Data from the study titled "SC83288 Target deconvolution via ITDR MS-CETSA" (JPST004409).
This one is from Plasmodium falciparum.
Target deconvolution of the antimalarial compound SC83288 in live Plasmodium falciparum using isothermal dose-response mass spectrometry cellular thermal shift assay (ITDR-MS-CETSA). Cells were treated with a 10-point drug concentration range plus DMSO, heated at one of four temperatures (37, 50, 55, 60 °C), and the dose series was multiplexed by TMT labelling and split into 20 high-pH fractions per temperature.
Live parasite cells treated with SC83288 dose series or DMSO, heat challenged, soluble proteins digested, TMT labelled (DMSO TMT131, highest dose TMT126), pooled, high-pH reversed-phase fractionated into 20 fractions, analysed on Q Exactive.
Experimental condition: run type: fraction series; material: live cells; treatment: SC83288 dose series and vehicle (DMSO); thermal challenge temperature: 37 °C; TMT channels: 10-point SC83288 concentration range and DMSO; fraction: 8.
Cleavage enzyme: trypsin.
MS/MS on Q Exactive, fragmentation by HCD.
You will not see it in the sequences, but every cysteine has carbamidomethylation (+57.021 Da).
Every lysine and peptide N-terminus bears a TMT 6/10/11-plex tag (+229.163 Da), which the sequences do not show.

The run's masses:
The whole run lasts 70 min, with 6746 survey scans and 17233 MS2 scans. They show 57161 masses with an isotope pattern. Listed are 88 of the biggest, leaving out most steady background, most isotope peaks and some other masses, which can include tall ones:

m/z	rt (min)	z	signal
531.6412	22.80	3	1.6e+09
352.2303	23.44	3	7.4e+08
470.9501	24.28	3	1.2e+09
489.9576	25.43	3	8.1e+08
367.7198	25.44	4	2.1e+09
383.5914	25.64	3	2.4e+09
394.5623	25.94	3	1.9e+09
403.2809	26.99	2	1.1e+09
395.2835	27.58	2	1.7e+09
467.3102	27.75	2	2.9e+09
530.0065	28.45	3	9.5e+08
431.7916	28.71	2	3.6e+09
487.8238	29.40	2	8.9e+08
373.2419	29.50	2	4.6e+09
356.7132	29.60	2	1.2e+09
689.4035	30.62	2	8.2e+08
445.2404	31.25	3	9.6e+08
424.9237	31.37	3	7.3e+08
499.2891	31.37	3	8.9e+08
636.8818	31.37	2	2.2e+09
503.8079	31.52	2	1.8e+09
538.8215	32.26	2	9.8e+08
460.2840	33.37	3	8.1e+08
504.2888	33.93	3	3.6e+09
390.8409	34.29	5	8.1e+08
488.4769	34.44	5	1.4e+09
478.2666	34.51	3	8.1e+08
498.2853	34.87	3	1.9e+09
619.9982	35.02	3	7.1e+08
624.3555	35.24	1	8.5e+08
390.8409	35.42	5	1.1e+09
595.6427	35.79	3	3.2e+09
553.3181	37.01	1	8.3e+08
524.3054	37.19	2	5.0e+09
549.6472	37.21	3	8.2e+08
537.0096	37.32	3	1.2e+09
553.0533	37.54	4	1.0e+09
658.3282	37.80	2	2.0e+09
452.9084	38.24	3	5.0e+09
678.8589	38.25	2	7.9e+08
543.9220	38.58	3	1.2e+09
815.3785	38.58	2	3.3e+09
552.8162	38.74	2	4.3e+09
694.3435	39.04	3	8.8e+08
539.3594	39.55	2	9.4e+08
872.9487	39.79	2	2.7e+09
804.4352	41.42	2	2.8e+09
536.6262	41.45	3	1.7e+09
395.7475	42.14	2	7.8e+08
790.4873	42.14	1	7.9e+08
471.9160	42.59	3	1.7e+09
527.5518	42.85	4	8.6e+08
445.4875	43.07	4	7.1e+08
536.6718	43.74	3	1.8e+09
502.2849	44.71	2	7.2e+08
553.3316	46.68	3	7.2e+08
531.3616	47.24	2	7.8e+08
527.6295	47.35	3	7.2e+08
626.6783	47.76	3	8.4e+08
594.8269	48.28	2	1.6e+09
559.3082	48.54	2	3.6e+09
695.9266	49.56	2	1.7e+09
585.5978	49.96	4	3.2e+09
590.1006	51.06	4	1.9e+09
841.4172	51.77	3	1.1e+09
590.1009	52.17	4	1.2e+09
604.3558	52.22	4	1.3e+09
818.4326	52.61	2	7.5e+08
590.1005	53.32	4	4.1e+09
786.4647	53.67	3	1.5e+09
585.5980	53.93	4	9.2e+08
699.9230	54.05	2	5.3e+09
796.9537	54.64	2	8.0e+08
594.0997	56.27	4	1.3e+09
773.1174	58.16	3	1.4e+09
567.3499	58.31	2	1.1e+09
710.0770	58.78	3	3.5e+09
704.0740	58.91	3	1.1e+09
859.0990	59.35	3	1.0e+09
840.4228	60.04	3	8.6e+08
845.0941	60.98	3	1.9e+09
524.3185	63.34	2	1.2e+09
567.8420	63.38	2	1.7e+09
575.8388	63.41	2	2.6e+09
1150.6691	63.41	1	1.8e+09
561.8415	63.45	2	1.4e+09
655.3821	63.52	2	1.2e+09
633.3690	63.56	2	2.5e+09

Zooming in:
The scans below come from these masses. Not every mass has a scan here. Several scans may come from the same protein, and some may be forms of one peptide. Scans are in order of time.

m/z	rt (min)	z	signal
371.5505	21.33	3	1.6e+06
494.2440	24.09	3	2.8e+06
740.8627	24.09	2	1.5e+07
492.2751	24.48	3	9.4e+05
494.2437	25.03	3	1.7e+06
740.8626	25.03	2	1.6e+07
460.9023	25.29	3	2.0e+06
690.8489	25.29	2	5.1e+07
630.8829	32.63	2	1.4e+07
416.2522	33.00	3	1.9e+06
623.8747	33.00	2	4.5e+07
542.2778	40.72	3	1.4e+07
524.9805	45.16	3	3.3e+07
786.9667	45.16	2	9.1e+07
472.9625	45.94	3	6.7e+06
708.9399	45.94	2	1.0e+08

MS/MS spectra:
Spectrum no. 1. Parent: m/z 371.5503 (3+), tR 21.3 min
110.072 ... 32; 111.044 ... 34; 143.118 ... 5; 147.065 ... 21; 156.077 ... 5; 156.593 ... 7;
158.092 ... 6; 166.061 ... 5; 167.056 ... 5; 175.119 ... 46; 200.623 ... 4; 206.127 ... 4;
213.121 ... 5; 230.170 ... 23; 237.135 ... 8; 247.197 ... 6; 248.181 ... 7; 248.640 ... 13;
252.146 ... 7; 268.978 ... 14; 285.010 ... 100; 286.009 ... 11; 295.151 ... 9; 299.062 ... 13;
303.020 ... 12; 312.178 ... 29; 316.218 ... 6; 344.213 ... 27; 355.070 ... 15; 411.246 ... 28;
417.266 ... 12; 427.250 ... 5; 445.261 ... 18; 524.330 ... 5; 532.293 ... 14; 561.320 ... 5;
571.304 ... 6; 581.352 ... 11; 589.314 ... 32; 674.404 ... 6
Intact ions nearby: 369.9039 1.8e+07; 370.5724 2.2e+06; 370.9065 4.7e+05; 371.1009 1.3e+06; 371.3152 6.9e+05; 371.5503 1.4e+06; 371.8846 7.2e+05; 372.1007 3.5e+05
Peak assignments:
* 175.119 = y1 +R
* 312.178 = y2 +H
* 156.593 = y2²⁺
* 411.246 = y3 +V
* 206.127 = y3²⁺
* 524.330 = y4 +L
* 581.352 = y5 +G
* 344.213 = b1 +N
* 445.261 = b2 +T
* 532.293 = b3 +S
* 589.314 = b4 +G
* 158.092 = y1-NH3
* 295.151 = y2-NH3
* 427.250 = b2-H2O
* 571.304 = b4-H2O
* 316.218 = a1
* 417.266 = a2
* 561.320 = a4
* 237.135 = internal VH
* 110.072 = H immonium
* 230.170 = tag ion
Sequence: NTSGLVHR
Certainty: near certain, 99%

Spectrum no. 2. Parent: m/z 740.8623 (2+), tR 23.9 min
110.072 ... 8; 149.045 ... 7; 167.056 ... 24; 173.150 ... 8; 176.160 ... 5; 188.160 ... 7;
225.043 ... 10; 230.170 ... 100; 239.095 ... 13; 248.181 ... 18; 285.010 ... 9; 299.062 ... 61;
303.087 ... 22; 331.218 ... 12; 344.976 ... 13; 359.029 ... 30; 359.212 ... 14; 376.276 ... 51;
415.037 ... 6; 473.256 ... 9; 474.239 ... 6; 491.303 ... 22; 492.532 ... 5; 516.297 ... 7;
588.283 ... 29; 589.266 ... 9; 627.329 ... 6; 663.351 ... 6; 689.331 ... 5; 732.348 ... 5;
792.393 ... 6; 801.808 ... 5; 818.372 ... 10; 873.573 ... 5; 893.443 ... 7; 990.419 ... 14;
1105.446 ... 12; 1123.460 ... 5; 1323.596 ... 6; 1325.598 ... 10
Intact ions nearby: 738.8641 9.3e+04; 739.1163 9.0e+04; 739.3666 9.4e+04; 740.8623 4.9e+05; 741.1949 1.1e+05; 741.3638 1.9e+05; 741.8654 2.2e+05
Peak assignments:
* 376.276 = y1 +K
* 491.303 = y2 +D
* 663.351 = y4 +GN(+0.98)
* 792.393 = y5 +E
* 893.443 = y6 +T
* 359.212 = b1 +E
* 473.256 = b2 +N
* 588.283 = b3 +D
* 689.331 = b4 +T
* 818.372 = b5 +E
* 990.419 = b7 +GN(+0.98)
* 1105.446 = b8 +D
* 331.218 = a1
* 732.348 = prec-NH3²⁺
* 230.170 = tag ion
Sequence: ENDTEGN(+0.98)DK
Certainty: near certain, 98%

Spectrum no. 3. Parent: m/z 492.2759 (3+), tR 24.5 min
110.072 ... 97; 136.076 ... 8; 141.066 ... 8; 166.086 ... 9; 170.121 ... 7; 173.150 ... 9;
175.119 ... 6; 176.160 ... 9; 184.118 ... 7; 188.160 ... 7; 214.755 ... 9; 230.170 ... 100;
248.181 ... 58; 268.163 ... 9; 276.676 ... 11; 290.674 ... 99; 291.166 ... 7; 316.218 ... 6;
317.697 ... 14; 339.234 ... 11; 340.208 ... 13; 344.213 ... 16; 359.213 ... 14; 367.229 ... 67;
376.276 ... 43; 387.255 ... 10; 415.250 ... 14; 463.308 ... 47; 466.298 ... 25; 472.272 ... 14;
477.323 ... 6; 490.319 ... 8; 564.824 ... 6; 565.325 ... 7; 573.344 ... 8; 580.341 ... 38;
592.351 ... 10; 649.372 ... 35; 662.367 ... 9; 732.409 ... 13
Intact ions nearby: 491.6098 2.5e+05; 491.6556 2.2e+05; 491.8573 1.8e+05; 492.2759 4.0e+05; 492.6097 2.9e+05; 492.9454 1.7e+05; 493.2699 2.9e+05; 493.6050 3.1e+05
Peak assignments:
* 376.276 = y1 +K
* 463.308 = y2 +S
* 592.351 = y3 +E
* 649.372 = y4 +G
* 367.229 = b1 +H
* 184.118 = b1²⁺
* 466.298 = b2 +V
* 580.341 = b3 +N
* 290.674 = b3²⁺
* 340.208 = b4²⁺ +V
* 732.409 = y5-CH4SO
* 339.234 = a1
* 110.072 = H immonium
* 230.170 = tag ion
Sequence: HVNVM(+15.99)GESK
Certainty: near certain, 99%

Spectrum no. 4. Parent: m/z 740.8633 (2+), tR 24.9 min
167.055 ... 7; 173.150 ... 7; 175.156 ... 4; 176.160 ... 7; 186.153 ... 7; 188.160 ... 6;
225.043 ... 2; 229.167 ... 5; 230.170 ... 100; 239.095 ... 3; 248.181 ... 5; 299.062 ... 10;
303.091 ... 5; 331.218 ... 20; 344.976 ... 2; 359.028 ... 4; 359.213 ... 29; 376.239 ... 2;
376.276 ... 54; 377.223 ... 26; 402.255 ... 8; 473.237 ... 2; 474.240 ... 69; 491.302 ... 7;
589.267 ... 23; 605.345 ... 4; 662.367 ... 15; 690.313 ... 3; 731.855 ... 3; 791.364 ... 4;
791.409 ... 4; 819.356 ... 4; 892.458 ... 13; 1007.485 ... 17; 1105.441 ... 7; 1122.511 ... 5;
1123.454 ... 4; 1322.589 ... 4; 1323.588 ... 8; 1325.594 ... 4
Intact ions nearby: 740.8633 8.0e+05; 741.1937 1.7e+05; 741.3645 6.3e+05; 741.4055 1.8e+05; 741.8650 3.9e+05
Peak assignments:
* 376.276 = y1 +K
* 491.302 = y2 +D
* 605.345 = y3 +N
* 662.367 = y4 +G
* 791.409 = y5 +E
* 892.458 = y6 +T
* 1007.485 = y7 +N(+0.98)
* 1122.511 = y8 +N(+0.98)
* 359.213 = b1 +E
* 474.240 = b2 +N(+0.98)
* 589.267 = b3 +N(+0.98)
* 690.313 = b4 +T
* 819.356 = b5 +E
* 1105.441 = b8 +GND
* 331.218 = a1
* 791.364 = a5
* 731.855 = prec-H2O²⁺
* 230.170 = tag ion
Sequence: EN(+0.98)N(+0.98)TEGNDK
Certainty: near certain, 99%

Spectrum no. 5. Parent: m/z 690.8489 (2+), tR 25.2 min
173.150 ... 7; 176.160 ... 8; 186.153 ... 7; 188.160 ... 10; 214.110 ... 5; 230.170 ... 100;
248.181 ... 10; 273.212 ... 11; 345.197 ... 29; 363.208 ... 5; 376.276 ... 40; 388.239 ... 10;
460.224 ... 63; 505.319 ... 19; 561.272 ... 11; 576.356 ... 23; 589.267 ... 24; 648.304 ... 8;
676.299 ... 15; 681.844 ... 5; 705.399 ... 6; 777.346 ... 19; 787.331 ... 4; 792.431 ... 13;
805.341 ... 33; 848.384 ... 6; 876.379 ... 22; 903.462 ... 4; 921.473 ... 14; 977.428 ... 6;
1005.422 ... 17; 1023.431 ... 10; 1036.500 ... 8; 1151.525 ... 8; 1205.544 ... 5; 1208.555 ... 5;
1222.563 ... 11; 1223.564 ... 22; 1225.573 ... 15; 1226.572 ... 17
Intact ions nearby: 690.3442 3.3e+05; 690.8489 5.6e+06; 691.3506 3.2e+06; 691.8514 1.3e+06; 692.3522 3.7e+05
Peak assignments:
* 376.276 = y1 +K
* 505.319 = y2 +E
* 576.356 = y3 +A
* 705.399 = y4 +E
* 792.431 = y5 +S
* 921.473 = y6 +E
* 1036.500 = y7 +D
* 345.197 = b1 +D
* 460.224 = b2 +D
* 589.267 = b3 +E
* 676.299 = b4 +S
* 805.341 = b5 +E
* 876.379 = b6 +A
* 1005.422 = b7 +E
* 903.462 = y6-H2O
* 787.331 = b5-H2O
* 561.272 = a3
* 648.304 = a4
* 777.346 = a5
* 848.384 = a6
* 977.428 = a7
* 681.844 = prec-H2O²⁺
* 230.170 = tag ion
Sequence: DDESEAEK
Certainty: near certain, 99%

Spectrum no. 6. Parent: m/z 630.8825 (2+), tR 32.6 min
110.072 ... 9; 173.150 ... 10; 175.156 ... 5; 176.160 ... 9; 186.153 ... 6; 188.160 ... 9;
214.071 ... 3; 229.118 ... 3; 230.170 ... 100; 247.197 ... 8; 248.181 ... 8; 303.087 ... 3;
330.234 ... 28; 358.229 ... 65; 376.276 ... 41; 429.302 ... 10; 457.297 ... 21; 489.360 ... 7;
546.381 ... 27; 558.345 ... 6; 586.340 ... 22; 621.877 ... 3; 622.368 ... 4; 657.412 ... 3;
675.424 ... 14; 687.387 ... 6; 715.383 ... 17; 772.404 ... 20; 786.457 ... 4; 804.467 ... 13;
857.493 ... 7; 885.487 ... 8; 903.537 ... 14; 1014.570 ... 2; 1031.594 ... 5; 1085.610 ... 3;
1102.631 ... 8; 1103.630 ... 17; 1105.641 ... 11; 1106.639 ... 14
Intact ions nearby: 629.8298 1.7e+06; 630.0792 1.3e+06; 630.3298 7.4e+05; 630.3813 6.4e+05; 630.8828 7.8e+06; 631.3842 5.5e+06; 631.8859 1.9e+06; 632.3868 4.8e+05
Peak assignments:
* 376.276 = y1 +K
* 489.360 = y2 +I
* 546.381 = y3 +G
* 675.424 = y4 +E
* 804.467 = y5 +E
* 903.537 = y6 +V
* 358.229 = b1 +Q
* 457.297 = b2 +V
* 586.340 = b3 +E
* 715.383 = b4 +E
* 772.404 = b5 +G
* 885.487 = b6 +I
* 657.412 = y4-H2O
* 786.457 = y5-H2O
* 330.234 = a1
* 429.302 = a2
* 558.345 = a3
* 687.387 = a4
* 857.493 = a6
* 621.877 = prec-H2O²⁺
* 622.368 = prec-NH3²⁺
* 229.118 = internal VE
* 230.170 = tag ion
Sequence: QVEEGIK
Certainty: near certain, 99%

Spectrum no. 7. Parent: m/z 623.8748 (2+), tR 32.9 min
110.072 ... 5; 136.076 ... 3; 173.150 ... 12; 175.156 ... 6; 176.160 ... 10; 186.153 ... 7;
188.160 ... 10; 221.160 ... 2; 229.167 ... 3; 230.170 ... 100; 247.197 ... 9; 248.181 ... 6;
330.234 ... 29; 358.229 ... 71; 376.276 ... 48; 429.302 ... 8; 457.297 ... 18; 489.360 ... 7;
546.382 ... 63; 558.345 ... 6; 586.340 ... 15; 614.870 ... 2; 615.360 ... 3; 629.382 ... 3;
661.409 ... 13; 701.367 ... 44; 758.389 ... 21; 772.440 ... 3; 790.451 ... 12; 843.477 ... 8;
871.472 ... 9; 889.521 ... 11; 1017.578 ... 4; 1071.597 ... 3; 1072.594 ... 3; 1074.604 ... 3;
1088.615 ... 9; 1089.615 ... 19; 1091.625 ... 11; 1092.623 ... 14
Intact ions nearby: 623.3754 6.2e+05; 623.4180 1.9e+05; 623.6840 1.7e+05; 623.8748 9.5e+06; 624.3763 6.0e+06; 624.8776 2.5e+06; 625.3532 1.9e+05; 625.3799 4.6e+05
Peak assignments:
* 376.276 = y1 +K
* 489.360 = y2 +I
* 546.382 = y3 +G
* 661.409 = y4 +D
* 790.451 = y5 +E
* 889.521 = y6 +V
* 358.229 = b1 +Q
* 457.297 = b2 +V
* 586.340 = b3 +E
* 701.367 = b4 +D
* 758.389 = b5 +G
* 871.472 = b6 +I
* 772.440 = y5-H2O
* 330.234 = a1
* 429.302 = a2
* 558.345 = a3
* 843.477 = a6
* 614.870 = prec-H2O²⁺
* 615.360 = prec-NH3²⁺
* 230.170 = tag ion
Sequence: QVEDGIK
Certainty: very likely, 95%

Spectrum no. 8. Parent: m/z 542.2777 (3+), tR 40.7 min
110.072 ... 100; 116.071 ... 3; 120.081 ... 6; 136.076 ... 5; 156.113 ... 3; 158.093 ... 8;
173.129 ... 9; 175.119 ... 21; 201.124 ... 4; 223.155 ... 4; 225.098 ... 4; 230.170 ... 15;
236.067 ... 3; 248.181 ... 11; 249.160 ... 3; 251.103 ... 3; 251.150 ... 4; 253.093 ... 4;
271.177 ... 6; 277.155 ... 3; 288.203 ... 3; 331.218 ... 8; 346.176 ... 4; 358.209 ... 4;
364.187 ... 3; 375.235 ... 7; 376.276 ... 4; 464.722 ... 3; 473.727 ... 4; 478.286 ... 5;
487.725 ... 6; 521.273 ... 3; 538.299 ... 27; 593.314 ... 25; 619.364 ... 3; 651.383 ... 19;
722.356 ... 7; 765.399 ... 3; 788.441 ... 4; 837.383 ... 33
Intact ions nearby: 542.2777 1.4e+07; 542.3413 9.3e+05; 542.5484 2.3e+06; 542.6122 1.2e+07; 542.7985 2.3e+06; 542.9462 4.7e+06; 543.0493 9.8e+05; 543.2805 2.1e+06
Peak assignments:
* 175.119 = y1 +R
* 288.203 = y2 +I
* 375.235 = y3 +S
* 538.299 = y4 +Y
* 651.383 = y5 +L
* 788.441 = y6 +H
* 331.218 = b1 +T
* 478.286 = b2 +F
* 593.314 = b3 +D
* 722.356 = b4 +E
* 837.383 = b5 +D
* 487.725 = b6²⁺ +H
* 158.093 = y1-NH3
* 271.177 = y2-NH3
* 358.209 = y3-NH3
* 521.273 = y4-NH3
* 173.129 = internal SI-CO
* 201.124 = internal SI
* 223.155 = internal HL-CO
* 225.098 = internal DH-CO
* 249.160 = internal LY-CO
* 251.103 = internal YS
* 251.150 = internal HL
* 253.093 = internal DH
* 277.155 = internal LY
* 346.176 = internal LYS-H2O
* 364.187 = internal LYS
* 110.072 = H immonium
* 120.081 = F immonium
* 136.076 = Y immonium
* 230.170 = tag ion
Sequence: TFDEDHLYSIR
Certainty: near certain, 99%

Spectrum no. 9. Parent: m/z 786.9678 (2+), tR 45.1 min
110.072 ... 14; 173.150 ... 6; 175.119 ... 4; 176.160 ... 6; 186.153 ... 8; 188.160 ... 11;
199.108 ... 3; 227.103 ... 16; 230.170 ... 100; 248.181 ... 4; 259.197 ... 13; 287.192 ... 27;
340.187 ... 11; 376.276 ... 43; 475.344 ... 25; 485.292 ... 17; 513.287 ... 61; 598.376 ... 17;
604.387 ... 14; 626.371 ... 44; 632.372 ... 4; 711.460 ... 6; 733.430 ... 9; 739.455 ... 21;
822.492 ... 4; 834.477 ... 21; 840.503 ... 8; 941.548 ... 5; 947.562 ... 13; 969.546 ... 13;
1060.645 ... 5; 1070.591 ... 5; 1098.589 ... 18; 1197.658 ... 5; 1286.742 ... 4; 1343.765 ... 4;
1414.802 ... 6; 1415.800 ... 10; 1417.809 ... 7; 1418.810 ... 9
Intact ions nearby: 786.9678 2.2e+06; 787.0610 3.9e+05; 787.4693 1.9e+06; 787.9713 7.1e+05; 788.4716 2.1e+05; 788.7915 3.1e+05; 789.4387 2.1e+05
Peak assignments:
* 376.276 = y1 +K
* 475.344 = y2 +V
* 604.387 = y3 +E
* 733.430 = y4 +E
* 834.477 = y5 +T
* 947.562 = y6 +I
* 1060.645 = y7 +I
* 1286.742 = y9 +PE
* 287.192 = b1 +G
* 513.287 = b3 +PE
* 626.371 = b4 +I
* 739.455 = b5 +I
* 840.503 = b6 +T
* 969.546 = b7 +E
* 1098.589 = b8 +E
* 1197.658 = b9 +V
* 822.492 = b6-H2O
* 259.197 = a1
* 485.292 = a3
* 598.376 = a4
* 711.460 = a5
* 941.548 = a7
* 1070.591 = a8
* 199.108 = internal PE-CO
* 227.103 = internal PE
* 340.187 = internal PEI
* 230.170 = tag ion
Sequence: GPEIITEEVK
Certainty: near certain, 99%

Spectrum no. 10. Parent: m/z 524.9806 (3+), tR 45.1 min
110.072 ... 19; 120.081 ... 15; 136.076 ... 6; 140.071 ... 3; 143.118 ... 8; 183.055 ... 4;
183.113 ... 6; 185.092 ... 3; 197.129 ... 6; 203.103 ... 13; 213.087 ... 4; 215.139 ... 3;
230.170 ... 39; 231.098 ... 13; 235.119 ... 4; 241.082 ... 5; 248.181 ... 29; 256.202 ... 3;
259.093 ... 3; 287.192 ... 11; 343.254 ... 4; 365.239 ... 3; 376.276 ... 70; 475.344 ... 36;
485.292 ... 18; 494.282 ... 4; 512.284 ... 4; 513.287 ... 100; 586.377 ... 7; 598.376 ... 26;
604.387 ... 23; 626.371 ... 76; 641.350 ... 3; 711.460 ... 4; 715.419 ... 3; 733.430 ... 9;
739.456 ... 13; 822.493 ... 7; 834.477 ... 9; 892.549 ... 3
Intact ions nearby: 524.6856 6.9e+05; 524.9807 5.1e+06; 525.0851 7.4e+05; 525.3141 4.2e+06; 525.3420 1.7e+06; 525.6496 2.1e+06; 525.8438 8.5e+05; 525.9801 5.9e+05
Same neutral mass as scan 9, at another charge and at about the same time. Recurring here: that scan's b3, b4, b5, y1, y2, y3, y4 and y5.
Peak assignments:
* 376.276 = y1 +K
* 475.344 = y2 +V
* 604.387 = y3 +E
* 733.430 = y4 +E
* 834.477 = y5 +T
* 287.192 = b1 +G
* 513.287 = b3 +PE
* 626.371 = b4 +I
* 739.456 = b5 +I
* 586.377 = y3-H2O
* 715.419 = y4-H2O
* 822.493 = b6-H2O
* 485.292 = a3
* 598.376 = a4
* 711.460 = a5
* 197.129 = internal IT-H2O
* 203.103 = internal TE-CO
* 213.087 = internal TE-H2O
* 215.139 = internal IT
* 231.098 = internal TE
* 241.082 = internal EE-H2O
* 259.093 = internal EE
* 230.170 = tag ion
Sequence: GPEIITEEVK
Certainty: near certain, 99%

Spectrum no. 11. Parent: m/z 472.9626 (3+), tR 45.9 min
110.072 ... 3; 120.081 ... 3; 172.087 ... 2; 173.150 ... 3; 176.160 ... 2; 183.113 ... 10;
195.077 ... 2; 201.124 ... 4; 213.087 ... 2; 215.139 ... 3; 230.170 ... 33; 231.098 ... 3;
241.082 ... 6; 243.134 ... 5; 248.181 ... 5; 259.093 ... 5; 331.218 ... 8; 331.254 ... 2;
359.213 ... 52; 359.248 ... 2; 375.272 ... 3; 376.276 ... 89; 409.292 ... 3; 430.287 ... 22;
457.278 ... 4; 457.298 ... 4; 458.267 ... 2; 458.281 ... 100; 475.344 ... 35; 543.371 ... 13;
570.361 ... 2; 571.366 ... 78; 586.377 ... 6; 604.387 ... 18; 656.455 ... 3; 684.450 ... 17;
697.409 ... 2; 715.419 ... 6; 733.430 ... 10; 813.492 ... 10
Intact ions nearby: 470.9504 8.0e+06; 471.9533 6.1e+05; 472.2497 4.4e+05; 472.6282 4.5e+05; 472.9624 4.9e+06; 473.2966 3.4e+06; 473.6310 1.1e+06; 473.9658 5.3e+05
Peak assignments:
* 376.276 = y1 +K
* 475.344 = y2 +V
* 604.387 = y3 +E
* 733.430 = y4 +E
* 359.213 = b1 +E
* 458.281 = b2 +V
* 571.366 = b3 +I
* 684.450 = b4 +I
* 813.492 = b5 +E
* 359.248 = y1-NH3
* 586.377 = y3-H2O
* 715.419 = y4-H2O
* 331.218 = a1
* 430.287 = a2
* 543.371 = a3
* 656.455 = a4
* 215.139 = internal IE-CO
* 231.098 = internal EE-CO
* 241.082 = internal EE-H2O
* 243.134 = internal IE
* 259.093 = internal EE
* 230.170 = tag ion
Sequence: EVIIEEVK
Certainty: near certain, 99%

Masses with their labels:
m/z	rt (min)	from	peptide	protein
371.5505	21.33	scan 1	NTSGLVHR	Mature parasite-infected erythrocyte surface antigen (Q06166)
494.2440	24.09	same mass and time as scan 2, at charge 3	ENDTEGN(+0.98)DK	Mature parasite-infected erythrocyte surface antigen (Q06166)
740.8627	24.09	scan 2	ENDTEGN(+0.98)DK	Mature parasite-infected erythrocyte surface antigen (Q06166)
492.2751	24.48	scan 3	HVNVM(+15.99)GESK	Mature parasite-infected erythrocyte surface antigen (Q06166)
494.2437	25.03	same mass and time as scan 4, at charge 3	EN(+0.98)N(+0.98)TEGNDK	Mature parasite-infected erythrocyte surface antigen (Q06166)
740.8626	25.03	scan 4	EN(+0.98)N(+0.98)TEGNDK	Mature parasite-infected erythrocyte surface antigen (Q06166)
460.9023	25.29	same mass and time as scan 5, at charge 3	DDESEAEK	RNA-binding protein musashi, putative (Q8I2Y5)
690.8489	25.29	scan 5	DDESEAEK	RNA-binding protein musashi, putative (Q8I2Y5)
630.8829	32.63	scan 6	QVEEGIK	Mature parasite-infected erythrocyte surface antigen (Q06166)
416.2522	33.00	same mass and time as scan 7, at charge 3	QVEDGIK	Mature parasite-infected erythrocyte surface antigen (Q06166)
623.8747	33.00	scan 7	QVEDGIK	Mature parasite-infected erythrocyte surface antigen (Q06166)
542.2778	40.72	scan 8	TFDEDHLYSIR	Mature parasite-infected erythrocyte surface antigen (Q06166)
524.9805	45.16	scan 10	GPEIITEEVK	Mature parasite-infected erythrocyte surface antigen (Q06166)
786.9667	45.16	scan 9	GPEIITEEVK	Mature parasite-infected erythrocyte surface antigen (Q06166)
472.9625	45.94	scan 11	EVIIEEVK	Mature parasite-infected erythrocyte surface antigen (Q06166)
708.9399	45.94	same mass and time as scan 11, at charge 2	EVIIEEVK	Mature parasite-infected erythrocyte surface antigen (Q06166)

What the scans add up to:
- Scans 1, 2, 3, 4, 6, 7, 8, 9, 10 and 11: 9 peptides of Mature parasite-infected erythrocyte surface antigen (Q06166). These scans cover residues 92-102, 201-209, 595-603, 621-627, 661-669, 672-681, 765-772, 811-817 and 1501-1508 of its 1661 residues.